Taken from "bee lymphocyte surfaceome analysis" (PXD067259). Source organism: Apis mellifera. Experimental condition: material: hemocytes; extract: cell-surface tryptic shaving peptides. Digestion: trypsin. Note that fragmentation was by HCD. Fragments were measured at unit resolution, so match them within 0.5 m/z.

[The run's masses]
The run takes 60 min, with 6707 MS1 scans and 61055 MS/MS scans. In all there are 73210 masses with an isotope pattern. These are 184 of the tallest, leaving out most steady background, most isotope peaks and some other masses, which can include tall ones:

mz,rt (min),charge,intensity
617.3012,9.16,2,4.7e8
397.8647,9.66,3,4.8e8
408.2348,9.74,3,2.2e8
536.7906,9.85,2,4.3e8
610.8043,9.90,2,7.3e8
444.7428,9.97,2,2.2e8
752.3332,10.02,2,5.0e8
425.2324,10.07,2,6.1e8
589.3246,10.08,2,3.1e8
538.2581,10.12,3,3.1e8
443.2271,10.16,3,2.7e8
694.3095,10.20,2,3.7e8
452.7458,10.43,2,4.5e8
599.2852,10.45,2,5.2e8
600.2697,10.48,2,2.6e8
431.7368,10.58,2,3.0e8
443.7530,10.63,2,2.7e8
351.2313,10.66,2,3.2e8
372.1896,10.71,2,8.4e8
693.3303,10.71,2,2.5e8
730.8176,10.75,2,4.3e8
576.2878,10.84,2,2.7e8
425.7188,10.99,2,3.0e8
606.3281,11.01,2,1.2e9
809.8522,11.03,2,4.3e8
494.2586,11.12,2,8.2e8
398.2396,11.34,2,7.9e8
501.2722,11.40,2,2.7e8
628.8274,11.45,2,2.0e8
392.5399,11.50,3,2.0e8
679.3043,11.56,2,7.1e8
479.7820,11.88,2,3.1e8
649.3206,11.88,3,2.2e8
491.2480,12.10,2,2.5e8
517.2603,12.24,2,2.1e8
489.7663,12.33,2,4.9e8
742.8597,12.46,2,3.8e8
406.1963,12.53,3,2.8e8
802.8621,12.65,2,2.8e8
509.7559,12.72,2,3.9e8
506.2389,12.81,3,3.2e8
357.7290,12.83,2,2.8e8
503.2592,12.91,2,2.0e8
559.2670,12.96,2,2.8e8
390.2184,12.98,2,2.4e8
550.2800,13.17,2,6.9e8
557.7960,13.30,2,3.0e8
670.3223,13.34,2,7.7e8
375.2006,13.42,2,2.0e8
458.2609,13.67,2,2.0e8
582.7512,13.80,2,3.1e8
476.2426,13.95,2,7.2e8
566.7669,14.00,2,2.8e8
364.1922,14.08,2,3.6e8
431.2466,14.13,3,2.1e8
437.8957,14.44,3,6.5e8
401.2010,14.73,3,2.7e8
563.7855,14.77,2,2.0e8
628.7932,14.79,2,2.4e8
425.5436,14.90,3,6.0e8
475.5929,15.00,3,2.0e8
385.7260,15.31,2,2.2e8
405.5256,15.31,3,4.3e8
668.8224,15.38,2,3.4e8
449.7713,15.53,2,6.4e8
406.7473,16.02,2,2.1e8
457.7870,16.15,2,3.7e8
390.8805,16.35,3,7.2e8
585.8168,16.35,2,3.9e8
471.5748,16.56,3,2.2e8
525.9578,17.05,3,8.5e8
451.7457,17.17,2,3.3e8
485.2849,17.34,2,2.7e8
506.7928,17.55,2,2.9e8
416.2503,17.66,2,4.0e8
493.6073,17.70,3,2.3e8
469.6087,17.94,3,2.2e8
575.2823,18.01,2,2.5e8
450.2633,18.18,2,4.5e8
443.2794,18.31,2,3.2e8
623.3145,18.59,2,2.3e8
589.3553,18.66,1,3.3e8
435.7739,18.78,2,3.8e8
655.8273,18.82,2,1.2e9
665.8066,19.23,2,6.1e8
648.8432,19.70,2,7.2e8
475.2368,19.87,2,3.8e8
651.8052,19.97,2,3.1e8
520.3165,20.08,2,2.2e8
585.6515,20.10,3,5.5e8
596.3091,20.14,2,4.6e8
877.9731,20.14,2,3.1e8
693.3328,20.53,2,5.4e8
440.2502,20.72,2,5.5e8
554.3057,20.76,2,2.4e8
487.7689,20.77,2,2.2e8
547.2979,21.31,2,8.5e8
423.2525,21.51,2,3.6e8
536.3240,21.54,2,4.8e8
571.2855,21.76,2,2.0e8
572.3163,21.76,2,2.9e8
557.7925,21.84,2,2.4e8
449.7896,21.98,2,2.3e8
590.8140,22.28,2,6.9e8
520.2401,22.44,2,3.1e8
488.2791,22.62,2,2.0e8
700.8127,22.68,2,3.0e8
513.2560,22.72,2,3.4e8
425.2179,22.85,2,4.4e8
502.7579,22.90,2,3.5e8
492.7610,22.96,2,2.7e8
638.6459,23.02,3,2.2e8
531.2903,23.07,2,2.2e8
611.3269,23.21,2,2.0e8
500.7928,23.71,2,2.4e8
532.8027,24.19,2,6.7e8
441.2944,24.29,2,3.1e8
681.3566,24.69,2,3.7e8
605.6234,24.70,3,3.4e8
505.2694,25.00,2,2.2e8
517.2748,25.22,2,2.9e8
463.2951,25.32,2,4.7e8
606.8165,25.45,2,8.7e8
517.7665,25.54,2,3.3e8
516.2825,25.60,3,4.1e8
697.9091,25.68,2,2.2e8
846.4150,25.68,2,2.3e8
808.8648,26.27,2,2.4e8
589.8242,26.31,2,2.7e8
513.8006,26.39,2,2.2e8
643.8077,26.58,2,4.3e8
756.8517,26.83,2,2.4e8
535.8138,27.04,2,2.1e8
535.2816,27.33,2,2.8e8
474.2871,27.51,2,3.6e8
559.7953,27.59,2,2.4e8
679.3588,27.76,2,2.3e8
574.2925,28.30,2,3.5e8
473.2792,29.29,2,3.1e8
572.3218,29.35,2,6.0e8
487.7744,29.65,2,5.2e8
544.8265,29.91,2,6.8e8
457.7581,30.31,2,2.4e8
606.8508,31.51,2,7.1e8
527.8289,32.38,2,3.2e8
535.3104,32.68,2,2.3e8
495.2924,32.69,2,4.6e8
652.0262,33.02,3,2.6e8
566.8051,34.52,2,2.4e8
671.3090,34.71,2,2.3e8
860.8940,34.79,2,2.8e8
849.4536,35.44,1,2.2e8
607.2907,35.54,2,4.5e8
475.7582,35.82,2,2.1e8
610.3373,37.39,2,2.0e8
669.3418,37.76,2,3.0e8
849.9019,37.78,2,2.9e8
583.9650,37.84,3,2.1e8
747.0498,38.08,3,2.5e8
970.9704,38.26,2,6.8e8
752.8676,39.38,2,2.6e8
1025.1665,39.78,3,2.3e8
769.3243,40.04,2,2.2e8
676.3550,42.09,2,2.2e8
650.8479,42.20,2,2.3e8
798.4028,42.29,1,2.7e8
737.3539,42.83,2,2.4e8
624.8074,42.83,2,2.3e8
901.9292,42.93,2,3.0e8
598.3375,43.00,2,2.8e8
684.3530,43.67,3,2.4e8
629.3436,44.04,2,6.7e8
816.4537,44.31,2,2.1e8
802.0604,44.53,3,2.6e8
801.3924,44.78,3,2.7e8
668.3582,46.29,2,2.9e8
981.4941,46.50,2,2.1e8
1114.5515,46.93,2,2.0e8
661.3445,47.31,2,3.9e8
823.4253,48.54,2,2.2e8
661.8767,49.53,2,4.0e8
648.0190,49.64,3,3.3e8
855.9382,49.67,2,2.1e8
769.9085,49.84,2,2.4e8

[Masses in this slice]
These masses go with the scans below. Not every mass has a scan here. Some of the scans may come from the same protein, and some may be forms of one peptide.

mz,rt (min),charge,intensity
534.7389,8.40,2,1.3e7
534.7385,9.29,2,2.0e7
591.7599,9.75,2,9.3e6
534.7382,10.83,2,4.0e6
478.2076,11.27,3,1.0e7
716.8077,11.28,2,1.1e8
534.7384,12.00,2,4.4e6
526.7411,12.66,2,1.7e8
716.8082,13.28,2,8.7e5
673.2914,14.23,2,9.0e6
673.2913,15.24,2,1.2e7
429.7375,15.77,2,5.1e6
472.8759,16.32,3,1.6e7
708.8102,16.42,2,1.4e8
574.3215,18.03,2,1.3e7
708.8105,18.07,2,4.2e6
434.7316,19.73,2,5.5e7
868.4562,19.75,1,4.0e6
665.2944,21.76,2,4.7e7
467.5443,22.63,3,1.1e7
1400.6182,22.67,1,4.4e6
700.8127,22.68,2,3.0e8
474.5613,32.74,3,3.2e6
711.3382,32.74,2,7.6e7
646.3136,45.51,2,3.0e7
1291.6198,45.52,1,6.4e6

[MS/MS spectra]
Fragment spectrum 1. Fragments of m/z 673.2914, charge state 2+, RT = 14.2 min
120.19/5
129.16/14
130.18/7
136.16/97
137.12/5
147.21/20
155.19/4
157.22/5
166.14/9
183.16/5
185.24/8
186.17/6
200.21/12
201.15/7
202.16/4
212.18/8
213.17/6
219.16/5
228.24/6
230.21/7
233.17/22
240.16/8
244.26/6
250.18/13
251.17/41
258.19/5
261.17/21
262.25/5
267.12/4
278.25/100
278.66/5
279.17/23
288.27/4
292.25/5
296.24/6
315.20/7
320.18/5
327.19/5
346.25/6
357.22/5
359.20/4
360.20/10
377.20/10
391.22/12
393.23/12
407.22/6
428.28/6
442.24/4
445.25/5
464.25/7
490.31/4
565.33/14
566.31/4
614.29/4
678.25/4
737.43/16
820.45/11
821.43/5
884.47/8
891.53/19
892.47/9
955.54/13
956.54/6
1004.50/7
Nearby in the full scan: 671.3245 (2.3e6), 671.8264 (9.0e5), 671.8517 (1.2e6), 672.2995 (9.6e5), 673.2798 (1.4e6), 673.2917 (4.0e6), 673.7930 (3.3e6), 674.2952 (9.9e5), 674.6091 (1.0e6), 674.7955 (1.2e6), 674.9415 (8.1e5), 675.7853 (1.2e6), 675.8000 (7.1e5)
Matched peaks:
129.16 y1-18
147.21 y1
250.18 a2
261.17 b2-17 or y2-17
278.25 y2 or b2
360.20 y7-18^2
391.22 b3
393.23 y3
445.25 b4-17
464.25 y4
565.33 y5
566.31 y5 iso1
737.43 y7
884.47 y8
955.54 y9
956.54 y9 iso1
Best match: YNIAM[+15.9949]GDTADMK
Reliability: high, 85%
Other candidates: YNIAM[+15.9949]GDTAMDK [very low, 15%]
These differ by one swap of neighbours.
Source protein: Hexamerin 70b (Hex70b, Q6J4Q1)

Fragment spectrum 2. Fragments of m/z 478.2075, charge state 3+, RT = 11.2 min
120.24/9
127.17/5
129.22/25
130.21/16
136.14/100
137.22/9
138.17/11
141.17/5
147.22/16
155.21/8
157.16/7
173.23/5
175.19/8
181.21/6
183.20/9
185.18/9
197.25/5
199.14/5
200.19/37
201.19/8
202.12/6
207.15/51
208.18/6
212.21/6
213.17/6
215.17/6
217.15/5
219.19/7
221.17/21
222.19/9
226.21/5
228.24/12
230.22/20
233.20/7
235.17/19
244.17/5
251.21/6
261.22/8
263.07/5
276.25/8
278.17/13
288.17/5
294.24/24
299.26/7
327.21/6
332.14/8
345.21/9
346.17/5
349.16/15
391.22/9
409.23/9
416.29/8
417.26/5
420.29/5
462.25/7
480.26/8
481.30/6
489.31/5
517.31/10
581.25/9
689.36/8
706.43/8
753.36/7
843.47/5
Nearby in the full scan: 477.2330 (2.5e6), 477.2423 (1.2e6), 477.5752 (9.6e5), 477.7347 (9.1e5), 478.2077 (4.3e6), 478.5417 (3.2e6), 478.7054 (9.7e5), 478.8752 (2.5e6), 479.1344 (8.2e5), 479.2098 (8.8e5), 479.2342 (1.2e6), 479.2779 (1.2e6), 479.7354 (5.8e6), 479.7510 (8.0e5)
Matched peaks:
129.22 y1-18
136.14 Imm-Y
147.22 y1
207.15 a2
217.15 b2-18
235.17 b2
276.25 y2-18
294.24 y2
349.16 b3
391.22 y3-18
409.23 y3
480.26 y4
581.25 y5
753.36 y7
Best match: AYNIAM[+15.9949]GDTADM[+15.9949]K
Reliability: very high, 99%
Source protein: Hexamerin 70b (Hex70b, Q6J4Q1)

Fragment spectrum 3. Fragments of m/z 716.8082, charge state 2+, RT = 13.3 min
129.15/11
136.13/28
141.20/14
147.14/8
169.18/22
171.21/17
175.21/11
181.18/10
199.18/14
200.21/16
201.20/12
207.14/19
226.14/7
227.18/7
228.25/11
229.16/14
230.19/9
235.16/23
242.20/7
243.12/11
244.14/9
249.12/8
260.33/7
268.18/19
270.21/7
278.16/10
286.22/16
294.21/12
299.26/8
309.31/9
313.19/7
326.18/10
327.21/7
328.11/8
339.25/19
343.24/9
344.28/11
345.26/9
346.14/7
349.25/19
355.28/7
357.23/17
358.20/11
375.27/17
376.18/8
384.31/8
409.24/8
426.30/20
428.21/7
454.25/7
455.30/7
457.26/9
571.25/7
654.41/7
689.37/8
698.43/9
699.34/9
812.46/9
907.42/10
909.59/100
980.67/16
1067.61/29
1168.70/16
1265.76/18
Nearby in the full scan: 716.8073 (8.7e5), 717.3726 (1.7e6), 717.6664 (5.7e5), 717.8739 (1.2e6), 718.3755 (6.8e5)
Same neutral mass as scan 2, at another charge, but 2 min later. The peaks in common include that scan's b2, b3, y1, y2 and y3.
Matched peaks:
129.15 y1-18
136.13 Imm-Y
147.14 y1
207.14 a2
235.16 b2
294.21 y2
349.25 b3
409.24 y3
Best match: AYNIAM[+15.9949]GDTADM[+15.9949]K
Reliability: high, 90%
Source protein: Hexamerin 70b (Hex70b, Q6J4Q1)

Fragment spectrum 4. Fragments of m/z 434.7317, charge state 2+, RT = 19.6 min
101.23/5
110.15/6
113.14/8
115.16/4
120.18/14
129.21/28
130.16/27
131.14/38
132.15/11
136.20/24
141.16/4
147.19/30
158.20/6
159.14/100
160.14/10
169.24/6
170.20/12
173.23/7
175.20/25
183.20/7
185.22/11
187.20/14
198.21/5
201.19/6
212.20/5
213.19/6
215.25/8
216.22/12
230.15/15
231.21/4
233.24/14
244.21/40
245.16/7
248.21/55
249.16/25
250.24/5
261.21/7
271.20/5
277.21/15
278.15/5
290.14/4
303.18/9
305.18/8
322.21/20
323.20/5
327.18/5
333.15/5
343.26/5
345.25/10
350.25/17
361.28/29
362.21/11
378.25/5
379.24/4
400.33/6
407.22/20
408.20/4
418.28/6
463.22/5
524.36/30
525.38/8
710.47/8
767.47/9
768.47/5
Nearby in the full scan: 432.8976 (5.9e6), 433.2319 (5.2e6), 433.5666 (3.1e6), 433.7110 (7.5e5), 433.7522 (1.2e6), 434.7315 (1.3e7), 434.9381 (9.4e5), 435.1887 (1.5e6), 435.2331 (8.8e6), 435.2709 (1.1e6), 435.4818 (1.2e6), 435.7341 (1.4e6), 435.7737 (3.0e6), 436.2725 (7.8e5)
Matched peaks:
129.21 y1-18
131.14 a2
136.20 Imm-Y
141.16 b2-18
147.19 y1
230.15 y2-18
248.21 y2
327.18 b3-18
343.26 y3-18
345.25 b3
361.28 y3
524.36 y4
525.38 y4 iso1
710.47 y5
767.47 y6
768.47 y6 iso1
Best match: TGWYLTK
Reliability: very high, 99%
Source protein: Hexamerin 70b (Hex70b, Q6J4Q1)

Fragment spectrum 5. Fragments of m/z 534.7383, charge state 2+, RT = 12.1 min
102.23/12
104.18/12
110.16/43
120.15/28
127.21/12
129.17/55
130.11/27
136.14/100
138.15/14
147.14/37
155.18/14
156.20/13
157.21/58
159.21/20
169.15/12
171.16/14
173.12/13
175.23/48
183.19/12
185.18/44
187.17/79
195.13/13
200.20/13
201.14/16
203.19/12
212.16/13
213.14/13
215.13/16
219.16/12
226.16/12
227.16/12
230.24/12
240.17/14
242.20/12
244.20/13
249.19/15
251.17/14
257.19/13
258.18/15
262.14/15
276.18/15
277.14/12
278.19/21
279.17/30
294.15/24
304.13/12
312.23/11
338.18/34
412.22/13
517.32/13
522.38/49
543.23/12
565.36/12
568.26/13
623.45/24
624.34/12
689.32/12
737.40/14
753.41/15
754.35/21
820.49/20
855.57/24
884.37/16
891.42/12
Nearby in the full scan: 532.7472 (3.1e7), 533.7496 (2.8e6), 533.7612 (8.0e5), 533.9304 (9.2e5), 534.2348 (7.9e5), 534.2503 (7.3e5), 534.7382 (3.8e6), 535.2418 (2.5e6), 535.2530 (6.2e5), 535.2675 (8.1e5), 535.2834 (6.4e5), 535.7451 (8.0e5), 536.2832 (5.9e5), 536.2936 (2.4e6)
Matched peaks:
104.18 Imm-M
129.17 y1-18
147.14 y1
157.21 a2
185.18 b2
278.19 y2
304.13 a3
565.36 y5
737.40 y7
884.37 y8
Best match: IAM[+15.9949]GDTADMK
Reliability: low, 40%
Other candidates: IAMGDTADM[+15.9949]K [very low, 30%]; something unlisted [very low, 30%]
The site of the modification is ambiguous.
Source protein: Hexamerin 70b (Hex70b, Q6J4Q1), if the peptide is right

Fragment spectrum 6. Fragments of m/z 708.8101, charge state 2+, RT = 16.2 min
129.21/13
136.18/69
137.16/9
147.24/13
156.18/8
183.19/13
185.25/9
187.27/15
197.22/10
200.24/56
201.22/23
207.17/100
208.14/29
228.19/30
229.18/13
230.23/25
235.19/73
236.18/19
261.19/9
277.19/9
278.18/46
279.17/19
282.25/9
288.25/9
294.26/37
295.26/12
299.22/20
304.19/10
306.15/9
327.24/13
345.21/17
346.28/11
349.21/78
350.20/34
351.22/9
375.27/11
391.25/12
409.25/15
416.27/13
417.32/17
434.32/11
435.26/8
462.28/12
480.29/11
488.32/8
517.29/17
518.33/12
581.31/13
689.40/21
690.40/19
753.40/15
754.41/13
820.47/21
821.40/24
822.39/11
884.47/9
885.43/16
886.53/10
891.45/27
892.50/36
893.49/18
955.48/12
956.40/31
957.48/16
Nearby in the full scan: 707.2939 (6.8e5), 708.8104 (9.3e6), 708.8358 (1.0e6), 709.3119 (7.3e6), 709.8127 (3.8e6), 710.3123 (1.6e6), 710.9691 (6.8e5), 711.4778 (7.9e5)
Against scan 2, this peptide measures about 16.00 Da lighter. Recurring here: that scan's b2, b3, y1, y2, y3, y4, y5 and y7.
Matched peaks:
129.21 y1-18
136.18 Imm-Y
147.24 y1
207.17 a2
235.19 b2
277.19 y2-17
294.26 y2
349.21 b3
391.25 y3-18
409.25 y3
434.32 a4
462.28 b4
480.29 y4
581.31 y5
753.40 y7
884.47 y8
955.48 y9
Best match: AYNIAMGDTADM[+15.9949]K
Reliability: very high, 99%
Source protein: Hexamerin 70b (Hex70b, Q6J4Q1)

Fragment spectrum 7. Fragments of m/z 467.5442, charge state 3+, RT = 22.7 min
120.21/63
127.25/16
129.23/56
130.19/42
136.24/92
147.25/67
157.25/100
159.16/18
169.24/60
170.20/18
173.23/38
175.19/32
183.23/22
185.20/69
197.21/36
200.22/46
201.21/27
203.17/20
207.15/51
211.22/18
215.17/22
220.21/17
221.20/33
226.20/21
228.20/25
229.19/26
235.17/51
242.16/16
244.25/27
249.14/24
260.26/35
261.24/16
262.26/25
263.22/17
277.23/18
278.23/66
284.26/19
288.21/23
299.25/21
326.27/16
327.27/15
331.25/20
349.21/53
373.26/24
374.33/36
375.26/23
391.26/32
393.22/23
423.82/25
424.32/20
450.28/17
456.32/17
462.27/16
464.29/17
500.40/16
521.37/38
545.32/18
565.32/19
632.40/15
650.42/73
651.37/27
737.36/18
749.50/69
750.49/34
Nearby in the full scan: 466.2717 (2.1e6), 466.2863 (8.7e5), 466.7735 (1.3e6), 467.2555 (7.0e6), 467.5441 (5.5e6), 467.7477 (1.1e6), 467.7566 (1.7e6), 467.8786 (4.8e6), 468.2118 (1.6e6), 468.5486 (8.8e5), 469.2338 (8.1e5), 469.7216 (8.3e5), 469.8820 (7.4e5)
Compared with scan 6, this peptide measures about 15.99 Da lighter. The peaks in common include that scan's b2, b3, b4 and y1. Moved by the same mass: that scan's y2 to 278.23, y3 to 393.22, y4 to 464.29, y5 to 565.32, y7 to 737.36.
Matched peaks:
129.23 y1-18
136.24 Imm-Y
147.25 y1
207.15 a2
235.17 b2
260.26 y2-18
278.23 y2
331.25 b3-18
349.21 b3
393.22 y3
462.27 b4
464.29 y4
565.32 y5
737.36 y7
Best match: AYNIAMGDTADMK
Reliability: very high, 99%
Source protein: Hexamerin 70b (Hex70b, Q6J4Q1)

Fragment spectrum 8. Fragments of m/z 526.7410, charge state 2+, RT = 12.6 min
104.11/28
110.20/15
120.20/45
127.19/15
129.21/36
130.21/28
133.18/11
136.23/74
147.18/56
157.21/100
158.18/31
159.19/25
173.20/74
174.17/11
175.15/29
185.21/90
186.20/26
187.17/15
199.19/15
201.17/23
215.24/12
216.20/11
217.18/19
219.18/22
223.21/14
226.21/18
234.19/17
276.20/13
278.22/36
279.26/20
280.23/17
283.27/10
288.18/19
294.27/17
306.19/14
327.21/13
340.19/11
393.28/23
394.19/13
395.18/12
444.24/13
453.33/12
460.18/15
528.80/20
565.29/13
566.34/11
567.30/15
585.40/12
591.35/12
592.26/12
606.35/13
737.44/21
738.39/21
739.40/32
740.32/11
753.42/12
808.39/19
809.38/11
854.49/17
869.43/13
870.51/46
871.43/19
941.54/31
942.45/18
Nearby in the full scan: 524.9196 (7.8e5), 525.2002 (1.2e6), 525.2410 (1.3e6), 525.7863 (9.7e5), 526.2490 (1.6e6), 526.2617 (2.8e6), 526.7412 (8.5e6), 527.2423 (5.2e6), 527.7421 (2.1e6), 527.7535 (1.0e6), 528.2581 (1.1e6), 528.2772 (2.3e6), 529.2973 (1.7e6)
Relative to scan 7, the neutral mass is about 348.14 Da lighter. Shared peaks include that scan's y1, y2, y3, y5 and y7.
Matched peaks:
104.11 Imm-M
129.21 y1-18
147.18 y1
157.21 a2
185.21 b2
278.22 y2
283.27 y5^2
288.18 a3
393.28 y3
565.29 y5
737.44 y7
Best match: IAMGDTADMK
Reliability: very high, 98%
Source protein: Hexamerin 70b (Hex70b, Q6J4Q1)

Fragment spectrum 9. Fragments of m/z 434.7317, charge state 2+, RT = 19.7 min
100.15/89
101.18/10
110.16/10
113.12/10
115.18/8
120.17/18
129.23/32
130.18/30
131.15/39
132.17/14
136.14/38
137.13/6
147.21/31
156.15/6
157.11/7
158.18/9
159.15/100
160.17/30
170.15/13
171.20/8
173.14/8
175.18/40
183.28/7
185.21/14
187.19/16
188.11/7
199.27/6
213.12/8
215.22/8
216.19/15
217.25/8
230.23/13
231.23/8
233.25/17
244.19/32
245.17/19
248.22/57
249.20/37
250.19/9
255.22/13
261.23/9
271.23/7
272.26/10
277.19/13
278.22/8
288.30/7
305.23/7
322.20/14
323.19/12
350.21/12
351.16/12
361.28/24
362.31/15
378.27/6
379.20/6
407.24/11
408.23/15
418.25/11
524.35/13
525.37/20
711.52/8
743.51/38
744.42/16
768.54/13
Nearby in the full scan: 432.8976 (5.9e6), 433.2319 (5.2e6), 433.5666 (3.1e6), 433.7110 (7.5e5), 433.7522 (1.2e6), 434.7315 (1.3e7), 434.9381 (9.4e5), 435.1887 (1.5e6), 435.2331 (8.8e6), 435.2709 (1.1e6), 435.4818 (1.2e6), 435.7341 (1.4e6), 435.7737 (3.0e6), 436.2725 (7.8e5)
Same precursor as scan 4 and at about the same time. Shared peaks include that scan's y1, y2, y3 and y4.
Matched peaks:
129.23 y1-18
131.15 a2
136.14 Imm-Y
147.21 y1
230.23 y2-18
248.22 y2
361.28 y3
524.35 y4
Best match: TGWYLTK
Reliability: very high, 98%
Source protein: Hexamerin 70b (Hex70b, Q6J4Q1)

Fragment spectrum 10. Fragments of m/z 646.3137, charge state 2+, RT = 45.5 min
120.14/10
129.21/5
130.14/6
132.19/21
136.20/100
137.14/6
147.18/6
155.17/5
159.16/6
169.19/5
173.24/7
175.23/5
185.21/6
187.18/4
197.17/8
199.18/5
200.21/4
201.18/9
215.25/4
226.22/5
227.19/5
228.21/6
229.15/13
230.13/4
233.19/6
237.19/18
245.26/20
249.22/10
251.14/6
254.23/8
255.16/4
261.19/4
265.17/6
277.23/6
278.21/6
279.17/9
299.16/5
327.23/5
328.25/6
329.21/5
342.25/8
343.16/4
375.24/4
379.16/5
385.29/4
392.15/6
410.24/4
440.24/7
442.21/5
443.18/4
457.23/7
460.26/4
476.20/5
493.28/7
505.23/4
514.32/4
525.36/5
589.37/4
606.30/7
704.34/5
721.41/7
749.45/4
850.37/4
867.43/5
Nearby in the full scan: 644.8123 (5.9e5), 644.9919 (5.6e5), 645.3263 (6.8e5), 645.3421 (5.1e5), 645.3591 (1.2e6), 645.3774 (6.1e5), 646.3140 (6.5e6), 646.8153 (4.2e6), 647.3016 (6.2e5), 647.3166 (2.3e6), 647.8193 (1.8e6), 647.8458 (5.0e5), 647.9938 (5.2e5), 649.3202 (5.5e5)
Matched peaks:
132.19 y1
136.20 Imm-Y
227.19 y2-18
237.19 a2
245.26 y2
265.17 b2
379.16 b3
476.20 b4-17
493.28 b4
589.37 b5-17
606.30 b5
704.34 b6-17
721.41 b6
867.43 b7-17
Best match: TYNNIDYYLL
Reliability: very high, 99%
Source protein: Hexamerin 70b (Hex70b, Q6J4Q1)

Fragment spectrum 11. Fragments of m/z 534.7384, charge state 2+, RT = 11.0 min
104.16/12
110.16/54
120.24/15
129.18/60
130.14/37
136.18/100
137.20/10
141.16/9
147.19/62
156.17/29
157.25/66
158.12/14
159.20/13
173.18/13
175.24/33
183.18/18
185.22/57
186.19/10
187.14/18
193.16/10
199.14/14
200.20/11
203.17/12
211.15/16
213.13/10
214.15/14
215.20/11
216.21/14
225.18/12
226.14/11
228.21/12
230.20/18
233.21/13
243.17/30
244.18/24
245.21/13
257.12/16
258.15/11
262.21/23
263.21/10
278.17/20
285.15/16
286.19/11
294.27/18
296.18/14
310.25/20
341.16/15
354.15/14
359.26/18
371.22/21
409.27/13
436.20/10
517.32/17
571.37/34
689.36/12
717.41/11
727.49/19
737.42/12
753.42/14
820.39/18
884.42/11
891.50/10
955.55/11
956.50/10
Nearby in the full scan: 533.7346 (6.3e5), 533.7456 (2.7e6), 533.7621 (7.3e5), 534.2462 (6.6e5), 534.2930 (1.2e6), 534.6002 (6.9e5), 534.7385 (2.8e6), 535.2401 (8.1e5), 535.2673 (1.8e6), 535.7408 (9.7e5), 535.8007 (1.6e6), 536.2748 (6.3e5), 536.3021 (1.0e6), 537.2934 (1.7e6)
Compared with scan 8, the neutral mass is about 15.99 Da heavier. The peaks in common include scan 8's b2 and y1. Moved by the same mass: that scan's y2 to 294.27, y3 to 409.27, y7 to 753.42.
Matched peaks:
104.16 Imm-M
129.18 y1-18
147.19 y1
157.25 a2
185.22 b2
294.27 y2
409.27 y3
571.37 b6-18
753.42 y7
884.42 y8
955.55 y9
Best match: IAMGDTADM[+15.9949]K
Reliability: high, 95%
Other candidates: IAM[+15.9949]GDTADMK [very low, 5%]
The site of the modification is ambiguous.
Source protein: Hexamerin 70b (Hex70b, Q6J4Q1)

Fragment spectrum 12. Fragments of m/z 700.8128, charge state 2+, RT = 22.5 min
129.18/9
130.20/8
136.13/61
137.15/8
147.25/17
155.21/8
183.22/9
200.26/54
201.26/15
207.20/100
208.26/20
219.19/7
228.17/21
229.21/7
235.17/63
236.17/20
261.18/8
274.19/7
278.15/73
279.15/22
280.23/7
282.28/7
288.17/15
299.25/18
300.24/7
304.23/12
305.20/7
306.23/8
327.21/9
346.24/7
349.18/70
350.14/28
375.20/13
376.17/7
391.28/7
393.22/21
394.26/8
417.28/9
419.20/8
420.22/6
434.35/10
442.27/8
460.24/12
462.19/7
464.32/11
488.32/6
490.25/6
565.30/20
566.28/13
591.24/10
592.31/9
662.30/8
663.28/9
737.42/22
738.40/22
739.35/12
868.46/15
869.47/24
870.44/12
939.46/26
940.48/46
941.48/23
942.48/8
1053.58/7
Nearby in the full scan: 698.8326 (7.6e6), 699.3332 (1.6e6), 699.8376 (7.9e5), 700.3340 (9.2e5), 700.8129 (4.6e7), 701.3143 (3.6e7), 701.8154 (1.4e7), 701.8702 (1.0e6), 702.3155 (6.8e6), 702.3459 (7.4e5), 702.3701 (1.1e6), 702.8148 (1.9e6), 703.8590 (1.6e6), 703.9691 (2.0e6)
Same neutral mass as scan 7, at another charge and at about the same time. The peaks in common include that scan's b3, b4, y1, y2, y3, y4, y5 and y7.
Matched peaks:
129.18 y1-18
136.13 Imm-Y
147.25 y1
207.20 a2
235.17 b2
261.18 y2-17
278.15 y2
349.18 b3
375.20 y3-18
393.22 y3
434.35 a4
462.19 b4
464.32 y4
565.30 y5
662.30 y6-18
663.28 y6-17
737.42 y7
868.46 y8
939.46 y9
Best match: AYNIAMGDTADMK
Reliability: very high, 99%
Source protein: Hexamerin 70b (Hex70b, Q6J4Q1)

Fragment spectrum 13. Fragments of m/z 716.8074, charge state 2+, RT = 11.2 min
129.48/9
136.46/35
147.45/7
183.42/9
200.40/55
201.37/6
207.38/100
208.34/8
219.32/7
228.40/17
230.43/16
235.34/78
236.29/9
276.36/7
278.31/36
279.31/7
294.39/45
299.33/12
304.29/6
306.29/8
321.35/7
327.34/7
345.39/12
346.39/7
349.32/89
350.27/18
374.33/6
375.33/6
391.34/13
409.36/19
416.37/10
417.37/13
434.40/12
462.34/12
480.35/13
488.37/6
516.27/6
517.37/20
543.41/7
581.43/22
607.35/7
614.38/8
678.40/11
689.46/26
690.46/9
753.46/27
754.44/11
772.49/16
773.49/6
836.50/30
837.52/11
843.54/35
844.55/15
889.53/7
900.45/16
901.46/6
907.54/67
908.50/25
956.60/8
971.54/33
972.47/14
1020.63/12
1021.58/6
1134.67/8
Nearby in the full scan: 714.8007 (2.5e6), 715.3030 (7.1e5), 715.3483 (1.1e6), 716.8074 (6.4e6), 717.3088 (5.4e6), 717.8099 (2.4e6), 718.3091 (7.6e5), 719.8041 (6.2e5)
The same neutral mass as scan 2, in a different charge state and at about the same time. Shared peaks include scan 2's b2, b3, y1, y2, y3, y4, y5 and y7.
Matched peaks:
147.45 y1
207.38 a2
235.34 b2
276.36 y2-18
294.39 y2
321.35 a3
349.32 b3
350.27 b3 iso1
391.34 y3-18
409.36 y3
434.40 a4
462.34 b4
480.35 y4
516.27 b5-17
581.43 y5
678.40 y6-18
753.46 y7
754.44 y7 iso1
900.45 y8
901.46 y8 iso1
971.54 y9
972.47 y9 iso1
Best match: AYNIAM[+15.9949]GDTADM[+15.9949]K
Reliability: very high, 99%
Source protein: Hexamerin 70b (Hex70b, Q6J4Q1)

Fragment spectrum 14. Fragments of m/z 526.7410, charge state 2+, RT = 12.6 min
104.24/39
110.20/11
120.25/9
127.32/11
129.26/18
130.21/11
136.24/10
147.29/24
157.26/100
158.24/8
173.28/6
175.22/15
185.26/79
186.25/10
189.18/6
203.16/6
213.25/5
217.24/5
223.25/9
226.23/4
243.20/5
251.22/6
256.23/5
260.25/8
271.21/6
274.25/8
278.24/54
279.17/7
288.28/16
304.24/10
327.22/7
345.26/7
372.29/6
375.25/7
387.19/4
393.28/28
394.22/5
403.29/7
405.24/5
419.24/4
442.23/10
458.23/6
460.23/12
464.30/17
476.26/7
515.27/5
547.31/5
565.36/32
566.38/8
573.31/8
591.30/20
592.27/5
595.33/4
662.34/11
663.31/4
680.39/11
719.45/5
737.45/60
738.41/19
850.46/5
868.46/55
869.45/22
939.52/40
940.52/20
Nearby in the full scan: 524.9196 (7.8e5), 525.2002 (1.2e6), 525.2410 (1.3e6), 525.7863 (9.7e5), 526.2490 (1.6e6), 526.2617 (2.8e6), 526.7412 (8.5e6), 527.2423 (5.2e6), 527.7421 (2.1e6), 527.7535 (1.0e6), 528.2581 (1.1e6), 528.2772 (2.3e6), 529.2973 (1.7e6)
Same precursor as scan 8 and at about the same time. Recurring here: scan 8's b2, y1, y2, y3, y5 and y7.
Matched peaks:
104.24 Imm-M
129.26 y1-18
147.29 y1
157.26 a2
185.26 b2
260.25 y2-18
278.24 y2
288.28 a3
345.26 a4
375.25 y3-18
393.28 y3
394.22 y3 iso1
464.30 y4
547.31 y5-18
565.36 y5
566.38 y5 iso1
662.34 y6-18
680.39 y6
719.45 y7-18
737.45 y7
738.41 y7 iso1
850.46 y8-18
868.46 y8
869.45 y8 iso1
939.52 y9
940.52 y9 iso1
Best match: IAMGDTADMK
Reliability: very high, 99%
Source protein: Hexamerin 70b (Hex70b, Q6J4Q1)

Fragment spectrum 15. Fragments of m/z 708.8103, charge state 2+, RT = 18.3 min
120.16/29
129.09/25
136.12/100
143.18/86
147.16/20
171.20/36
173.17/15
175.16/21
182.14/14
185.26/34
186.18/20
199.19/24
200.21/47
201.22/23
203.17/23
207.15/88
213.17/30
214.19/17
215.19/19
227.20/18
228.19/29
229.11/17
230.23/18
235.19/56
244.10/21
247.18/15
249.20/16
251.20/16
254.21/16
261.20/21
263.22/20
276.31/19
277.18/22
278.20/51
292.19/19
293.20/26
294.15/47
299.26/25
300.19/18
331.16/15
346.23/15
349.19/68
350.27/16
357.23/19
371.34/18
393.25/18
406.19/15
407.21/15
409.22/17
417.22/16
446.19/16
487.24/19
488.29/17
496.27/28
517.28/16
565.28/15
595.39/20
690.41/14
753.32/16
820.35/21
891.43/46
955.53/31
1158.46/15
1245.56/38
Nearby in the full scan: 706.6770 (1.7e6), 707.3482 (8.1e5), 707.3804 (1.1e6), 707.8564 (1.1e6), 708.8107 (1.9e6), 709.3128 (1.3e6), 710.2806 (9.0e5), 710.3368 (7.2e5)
Same precursor as scan 6, but 2 min later. A modification may sit on another residue here, which would move the fragments between the two sites. Shared peaks include that scan's b2, b3, y1 and y9.
Matched peaks:
129.09 y1-18
136.12 Imm-Y
147.16 y1
207.15 a2
235.19 b2
261.20 y2-17
278.20 y2
331.16 b3-18
349.19 b3
350.27 b3 iso1
393.25 y3
446.19 y4-18
565.28 y5
955.53 y9
Best match: AYNIAM[+15.9949]GDTADMK
Reliability: moderate, 80%
Other candidates: AYNIAMGDTADM[+15.9949]K [very low, 20%]
The site of the modification is ambiguous.
Source protein: Hexamerin 70b (Hex70b, Q6J4Q1)

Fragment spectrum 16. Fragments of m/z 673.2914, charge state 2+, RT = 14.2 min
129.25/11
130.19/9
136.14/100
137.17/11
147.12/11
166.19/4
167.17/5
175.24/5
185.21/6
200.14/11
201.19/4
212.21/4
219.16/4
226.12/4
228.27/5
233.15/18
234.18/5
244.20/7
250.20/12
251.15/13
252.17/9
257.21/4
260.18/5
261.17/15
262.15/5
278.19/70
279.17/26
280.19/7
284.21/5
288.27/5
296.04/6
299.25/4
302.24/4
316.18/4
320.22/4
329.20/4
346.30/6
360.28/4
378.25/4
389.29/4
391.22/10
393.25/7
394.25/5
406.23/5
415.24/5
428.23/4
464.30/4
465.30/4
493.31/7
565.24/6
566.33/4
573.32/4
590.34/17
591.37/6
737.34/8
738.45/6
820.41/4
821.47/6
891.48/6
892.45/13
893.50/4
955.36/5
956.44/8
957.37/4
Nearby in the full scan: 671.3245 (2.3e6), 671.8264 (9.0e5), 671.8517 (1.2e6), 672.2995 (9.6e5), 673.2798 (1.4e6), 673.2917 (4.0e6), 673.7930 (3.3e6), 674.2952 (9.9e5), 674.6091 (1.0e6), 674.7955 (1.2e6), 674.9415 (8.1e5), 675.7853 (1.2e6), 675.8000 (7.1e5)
The same precursor as scan 1 and at about the same time. Shared peaks include scan 1's b3, y1, y3, y4, y5, y7 and y9.
Matched peaks:
129.25 y1-18
147.12 y1
250.20 a2
261.17 y2-17 or b2-17
278.19 y2 or b2
391.22 b3
393.25 y3
464.30 y4
565.24 y5
737.34 y7
955.36 y9
Best match: YNIAM[+15.9949]GDTADMK
Reliability: high, 85%
Other candidates: YNIAM[+15.9949]GDTAMDK [very low, 15%]
These differ by one swap of neighbours.
Source protein: Hexamerin 70b (Hex70b, Q6J4Q1)

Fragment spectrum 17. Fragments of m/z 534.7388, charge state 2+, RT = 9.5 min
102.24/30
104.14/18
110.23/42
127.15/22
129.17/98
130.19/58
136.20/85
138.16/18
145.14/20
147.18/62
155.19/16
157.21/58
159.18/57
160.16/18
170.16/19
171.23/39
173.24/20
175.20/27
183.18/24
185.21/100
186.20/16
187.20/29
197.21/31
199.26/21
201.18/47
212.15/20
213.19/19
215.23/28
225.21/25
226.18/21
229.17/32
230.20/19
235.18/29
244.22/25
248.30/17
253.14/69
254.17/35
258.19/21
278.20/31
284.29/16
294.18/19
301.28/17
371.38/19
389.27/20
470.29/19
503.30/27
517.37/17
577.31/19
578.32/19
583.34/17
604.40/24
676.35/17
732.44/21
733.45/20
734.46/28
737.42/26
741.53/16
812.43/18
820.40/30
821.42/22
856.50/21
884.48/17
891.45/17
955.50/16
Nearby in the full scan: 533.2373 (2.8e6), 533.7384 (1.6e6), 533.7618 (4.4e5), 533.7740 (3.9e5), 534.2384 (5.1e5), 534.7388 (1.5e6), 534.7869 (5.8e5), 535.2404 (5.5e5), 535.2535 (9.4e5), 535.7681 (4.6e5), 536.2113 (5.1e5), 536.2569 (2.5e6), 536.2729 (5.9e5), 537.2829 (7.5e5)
The same precursor as scan 11. A modification may sit on another residue here, which would move the fragments between the two sites. Shared peaks include that scan's b2, y1, y8 and y9.
Matched peaks:
104.14 Imm-M
129.17 y1-18
147.18 y1
157.21 a2
185.21 b2
278.20 y2
371.38 b4-18
389.27 b4
676.35 b7
737.42 y7
884.48 y8
955.50 y9
Best match: IAM[+15.9949]GDTADMK
Reliability: moderate, 80%
Other candidates: IAMGDTADM[+15.9949]K [very low, 20%]
The site of the modification is ambiguous.
Source protein: Hexamerin 70b (Hex70b, Q6J4Q1)

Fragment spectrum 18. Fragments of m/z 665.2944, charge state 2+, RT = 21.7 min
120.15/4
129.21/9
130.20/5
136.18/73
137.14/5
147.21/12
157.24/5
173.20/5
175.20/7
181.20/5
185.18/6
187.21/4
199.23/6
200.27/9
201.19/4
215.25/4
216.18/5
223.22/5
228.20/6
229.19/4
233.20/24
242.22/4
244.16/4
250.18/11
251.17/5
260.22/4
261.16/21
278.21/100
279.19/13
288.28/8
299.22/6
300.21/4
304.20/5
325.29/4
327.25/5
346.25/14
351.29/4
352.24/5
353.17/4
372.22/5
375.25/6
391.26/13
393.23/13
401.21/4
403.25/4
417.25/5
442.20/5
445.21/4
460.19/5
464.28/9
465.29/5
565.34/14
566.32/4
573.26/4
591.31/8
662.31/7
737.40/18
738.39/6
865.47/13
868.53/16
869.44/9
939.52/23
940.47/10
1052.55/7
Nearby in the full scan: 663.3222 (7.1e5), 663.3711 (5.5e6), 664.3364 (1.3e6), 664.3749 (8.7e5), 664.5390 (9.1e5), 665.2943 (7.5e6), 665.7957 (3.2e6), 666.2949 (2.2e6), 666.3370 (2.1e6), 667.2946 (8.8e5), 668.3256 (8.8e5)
Compared with scan 1, the neutral mass is about 15.99 Da lighter. Shared peaks include that scan's b3, y1, y3, y4, y5 and y7. Moved by the same mass: that scan's y8 to 868.53, y9 to 939.52.
Matched peaks:
129.21 y1-18
147.21 y1
250.18 a2
261.16 b2-17 or y2-17
278.21 y2 or b2
375.25 y3-18
391.26 b3
393.23 y3
445.21 b4-17
464.28 y4
565.34 y5
566.32 y5 iso1
662.31 y6-18
737.40 y7
738.39 y7 iso1
868.53 y8
869.44 y8 iso1
939.52 y9
940.47 y9 iso1
Best match: YNIAMGDTADMK
Reliability: very high, 98%
Source protein: Hexamerin 70b (Hex70b, Q6J4Q1)

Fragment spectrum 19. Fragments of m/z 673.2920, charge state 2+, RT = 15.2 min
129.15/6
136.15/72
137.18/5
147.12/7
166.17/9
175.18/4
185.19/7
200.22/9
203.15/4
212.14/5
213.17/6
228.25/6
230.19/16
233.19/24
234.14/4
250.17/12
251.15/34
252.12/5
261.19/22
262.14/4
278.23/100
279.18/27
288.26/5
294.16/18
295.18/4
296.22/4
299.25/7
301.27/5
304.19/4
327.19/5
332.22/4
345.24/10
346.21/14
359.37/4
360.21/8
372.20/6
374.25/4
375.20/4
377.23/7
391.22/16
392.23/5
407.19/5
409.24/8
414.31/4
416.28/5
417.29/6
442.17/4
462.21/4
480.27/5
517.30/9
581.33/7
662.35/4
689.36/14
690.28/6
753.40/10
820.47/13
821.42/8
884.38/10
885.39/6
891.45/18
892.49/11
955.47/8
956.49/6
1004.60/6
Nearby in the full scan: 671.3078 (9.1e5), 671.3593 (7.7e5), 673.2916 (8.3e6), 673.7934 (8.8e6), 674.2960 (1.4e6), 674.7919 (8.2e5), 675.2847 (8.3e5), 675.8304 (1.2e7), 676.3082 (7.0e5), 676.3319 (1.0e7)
The same precursor as scan 1. A modification may sit on another residue here, which would move the fragments between the two sites. Shared peaks include that scan's b3, y1, y8 and y9.
Matched peaks:
129.15 y1-18
147.12 y1
250.17 a2
261.19 b2-17
278.23 b2
294.16 y2
374.25 b3-17
377.23 y7^2
391.22 b3
409.24 y3
480.27 y4
581.33 y5
753.40 y7
884.38 y8
885.39 y8 iso1
955.47 y9
956.49 y9 iso1
Best match: YNIAMGDTADM[+15.9949]K
Reliability: very high, 99%
Source protein: Hexamerin 70b (Hex70b, Q6J4Q1)

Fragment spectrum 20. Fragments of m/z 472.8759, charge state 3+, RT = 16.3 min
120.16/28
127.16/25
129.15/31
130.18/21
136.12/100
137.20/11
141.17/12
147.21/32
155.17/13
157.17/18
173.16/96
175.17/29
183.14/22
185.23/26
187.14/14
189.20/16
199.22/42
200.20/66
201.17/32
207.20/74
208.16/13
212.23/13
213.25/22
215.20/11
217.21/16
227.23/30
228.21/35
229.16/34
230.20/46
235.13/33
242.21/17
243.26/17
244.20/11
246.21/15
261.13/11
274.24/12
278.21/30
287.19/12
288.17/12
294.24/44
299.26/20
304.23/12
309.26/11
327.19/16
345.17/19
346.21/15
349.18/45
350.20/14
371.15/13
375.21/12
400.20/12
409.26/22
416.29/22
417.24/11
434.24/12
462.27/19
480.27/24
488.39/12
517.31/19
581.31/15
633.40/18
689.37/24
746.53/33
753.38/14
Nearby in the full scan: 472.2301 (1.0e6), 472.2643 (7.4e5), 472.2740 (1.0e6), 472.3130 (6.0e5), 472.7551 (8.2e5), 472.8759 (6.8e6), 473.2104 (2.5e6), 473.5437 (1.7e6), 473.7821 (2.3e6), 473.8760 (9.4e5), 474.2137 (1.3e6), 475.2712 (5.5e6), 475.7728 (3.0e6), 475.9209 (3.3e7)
Same neutral mass as scan 6, in a different charge state and at about the same time. Shared peaks include scan 6's b3, b4, y1, y2, y3, y4, y5 and y7.
Matched peaks:
129.15 y1-18
136.12 Imm-Y
147.21 y1
207.20 a2
235.13 b2
294.24 y2
349.18 b3
350.20 b3 iso1
409.26 y3
462.27 b4
480.27 y4
581.31 y5
753.38 y7
Best match: AYNIAMGDTADM[+15.9949]K
Reliability: very high, 99%
Source protein: Hexamerin 70b (Hex70b, Q6J4Q1)

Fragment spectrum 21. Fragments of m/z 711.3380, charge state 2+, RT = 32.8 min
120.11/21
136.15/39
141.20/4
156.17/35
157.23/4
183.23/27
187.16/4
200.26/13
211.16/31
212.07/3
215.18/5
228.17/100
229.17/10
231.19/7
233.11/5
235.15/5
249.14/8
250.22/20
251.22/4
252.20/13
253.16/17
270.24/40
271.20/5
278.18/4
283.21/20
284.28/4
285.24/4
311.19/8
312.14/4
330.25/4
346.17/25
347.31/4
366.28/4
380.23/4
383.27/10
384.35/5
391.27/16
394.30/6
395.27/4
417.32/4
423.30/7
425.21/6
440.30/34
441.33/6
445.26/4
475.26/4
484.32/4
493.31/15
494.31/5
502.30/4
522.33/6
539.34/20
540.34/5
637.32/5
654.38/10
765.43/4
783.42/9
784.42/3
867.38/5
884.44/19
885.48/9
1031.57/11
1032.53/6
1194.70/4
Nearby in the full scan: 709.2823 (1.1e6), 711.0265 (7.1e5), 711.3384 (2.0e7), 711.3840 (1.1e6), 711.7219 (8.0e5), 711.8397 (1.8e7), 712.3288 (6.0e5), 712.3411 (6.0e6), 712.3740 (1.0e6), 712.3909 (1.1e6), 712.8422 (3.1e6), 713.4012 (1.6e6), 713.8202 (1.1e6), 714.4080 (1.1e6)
Matched peaks:
120.11 Imm-F
136.15 Imm-Y
156.17 y1
200.26 a2
211.16 b2-17
228.17 b2
252.20 y2-18
253.16 y2-17
270.24 y2
366.28 y3-17
383.27 y3
391.27 b3
423.30 y4-17
440.30 y4
441.33 y4 iso1
522.33 y5-17
539.34 y5
540.34 y5 iso1
637.32 y6-17
654.38 y6
765.43 y7-18
783.42 y7
784.42 y7 iso1
867.38 y8-17
884.44 y8
885.48 y8 iso1
1031.57 y9
1032.53 y9 iso1
1194.70 y10
Best match: LNYFTEDVGLNH
Reliability: very high, 99%
Source protein: Hexamerin 70b (Hex70b, Q6J4Q1)

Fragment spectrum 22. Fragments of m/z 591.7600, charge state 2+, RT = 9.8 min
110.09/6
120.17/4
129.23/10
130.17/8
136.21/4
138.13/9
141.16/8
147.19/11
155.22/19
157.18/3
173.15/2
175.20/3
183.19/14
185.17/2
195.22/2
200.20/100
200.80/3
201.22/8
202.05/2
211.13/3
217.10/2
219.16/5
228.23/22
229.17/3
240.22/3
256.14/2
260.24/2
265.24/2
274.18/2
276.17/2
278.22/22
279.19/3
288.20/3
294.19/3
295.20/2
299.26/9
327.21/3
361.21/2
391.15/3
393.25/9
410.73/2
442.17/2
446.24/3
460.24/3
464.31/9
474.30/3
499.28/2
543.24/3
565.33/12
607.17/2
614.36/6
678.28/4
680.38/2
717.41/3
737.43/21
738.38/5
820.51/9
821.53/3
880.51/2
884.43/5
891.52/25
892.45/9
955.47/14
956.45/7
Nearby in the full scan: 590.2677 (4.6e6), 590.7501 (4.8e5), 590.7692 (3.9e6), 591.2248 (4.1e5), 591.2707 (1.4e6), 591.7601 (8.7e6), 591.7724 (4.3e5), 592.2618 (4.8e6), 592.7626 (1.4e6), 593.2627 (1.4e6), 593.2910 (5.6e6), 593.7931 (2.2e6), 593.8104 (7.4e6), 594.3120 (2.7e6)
Compared with scan 11, the neutral mass is about 114.04 Da heavier. Shared peaks include scan 11's y1, y8 and y9. Moved by the same mass: that scan's b2 to 299.26 (b3 here).
Matched peaks:
129.23 y1-18
147.19 y1
200.20 a2
211.13 b2-17
228.23 b2
260.24 y2-18
278.22 y2
299.26 b3
393.25 y3
464.31 y4
565.33 y5
680.38 y6
737.43 y7
738.38 y7 iso1
884.43 y8
955.47 y9
956.45 y9 iso1
Best match: NIAM[+15.9949]GDTADMK
Reliability: very high, 99%
Source protein: Hexamerin 70b (Hex70b, Q6J4Q1)

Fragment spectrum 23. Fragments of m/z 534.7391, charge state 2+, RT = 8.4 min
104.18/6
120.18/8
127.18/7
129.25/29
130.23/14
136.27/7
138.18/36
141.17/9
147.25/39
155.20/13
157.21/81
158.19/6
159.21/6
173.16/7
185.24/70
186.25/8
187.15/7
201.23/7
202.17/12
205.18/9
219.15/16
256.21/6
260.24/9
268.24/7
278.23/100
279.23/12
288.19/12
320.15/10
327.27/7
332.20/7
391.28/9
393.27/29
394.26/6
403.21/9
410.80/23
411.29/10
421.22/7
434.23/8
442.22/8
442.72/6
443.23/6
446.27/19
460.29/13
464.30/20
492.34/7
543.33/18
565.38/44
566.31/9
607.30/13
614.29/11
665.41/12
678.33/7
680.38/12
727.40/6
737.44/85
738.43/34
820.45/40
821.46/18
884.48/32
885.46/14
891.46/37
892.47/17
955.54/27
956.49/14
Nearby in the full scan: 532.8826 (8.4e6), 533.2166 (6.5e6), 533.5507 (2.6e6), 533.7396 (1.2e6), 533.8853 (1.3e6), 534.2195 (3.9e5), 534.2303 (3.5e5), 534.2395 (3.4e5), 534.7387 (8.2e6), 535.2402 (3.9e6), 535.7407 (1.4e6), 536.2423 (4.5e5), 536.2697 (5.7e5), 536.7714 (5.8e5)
The same precursor as scan 11, but 3 min earlier. A modification may sit on another residue here, which would move the fragments between the two sites. Shared peaks include scan 11's b2, y1, y8 and y9.
Matched peaks:
104.18 Imm-M
129.25 y1-18
147.25 y1
157.21 a2
185.24 b2
260.24 y2-18
278.23 y2
332.20 b3
393.27 y3
394.26 y3 iso1
442.72 y8^2
446.27 y4-18
464.30 y4
565.38 y5
566.31 y5 iso1
680.38 y6
737.44 y7
738.43 y7 iso1
884.48 y8
885.46 y8 iso1
955.54 y9
956.49 y9 iso1
Best match: IAM[+15.9949]GDTADMK
Reliability: very high, 99%
Source protein: Hexamerin 70b (Hex70b, Q6J4Q1)

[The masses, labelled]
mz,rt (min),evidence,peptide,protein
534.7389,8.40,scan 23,IAM[+15.9949]GDTADMK,Hex70b
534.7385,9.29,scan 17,IAM[+15.9949]GDTADMK (site uncertain),Hex70b
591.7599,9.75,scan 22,NIAM[+15.9949]GDTADMK,Hex70b
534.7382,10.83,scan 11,IAMGDTADM[+15.9949]K (site uncertain),Hex70b
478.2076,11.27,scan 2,AYNIAM[+15.9949]GDTADM[+15.9949]K,Hex70b
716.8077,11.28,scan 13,AYNIAM[+15.9949]GDTADM[+15.9949]K,Hex70b
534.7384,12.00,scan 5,IAM[+15.9949]GDTADMK (only a guess),"Hex70b, if the peptide is right"
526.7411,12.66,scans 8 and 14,IAMGDTADMK,Hex70b
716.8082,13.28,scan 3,AYNIAM[+15.9949]GDTADM[+15.9949]K,Hex70b
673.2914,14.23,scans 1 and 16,YNIAM[+15.9949]GDTADMK,Hex70b
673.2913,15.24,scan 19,YNIAMGDTADM[+15.9949]K,Hex70b
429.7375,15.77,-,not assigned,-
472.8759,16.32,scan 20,AYNIAMGDTADM[+15.9949]K,Hex70b
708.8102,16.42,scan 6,AYNIAMGDTADM[+15.9949]K,Hex70b
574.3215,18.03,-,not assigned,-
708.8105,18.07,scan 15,AYNIAM[+15.9949]GDTADMK (site uncertain),Hex70b
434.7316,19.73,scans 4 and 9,TGWYLTK,Hex70b
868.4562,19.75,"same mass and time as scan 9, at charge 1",TGWYLTK,Hex70b
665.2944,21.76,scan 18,YNIAMGDTADMK,Hex70b
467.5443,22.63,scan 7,AYNIAMGDTADMK,Hex70b
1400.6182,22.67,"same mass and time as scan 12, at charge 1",AYNIAMGDTADMK,Hex70b
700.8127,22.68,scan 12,AYNIAMGDTADMK,Hex70b
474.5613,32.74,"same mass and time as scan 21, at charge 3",LNYFTEDVGLNH,Hex70b
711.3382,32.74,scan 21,LNYFTEDVGLNH,Hex70b
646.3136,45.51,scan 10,TYNNIDYYLL,Hex70b
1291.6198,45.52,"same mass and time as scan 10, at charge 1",TYNNIDYYLL,Hex70b

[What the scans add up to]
- Scans 1, 2, 3, 4, 6, 7, 8, 9, 10, 11, 12, 13, 14, 15, 16, 17, 18, 19, 20, 21, 22 and 23: 7 peptides of Hexamerin 70b (Hex70b, Q6J4Q1). These scans cover residues 177-189, 191-200, 205-211 and 219-230 of its 683 residues. Scan 5 may belong here too.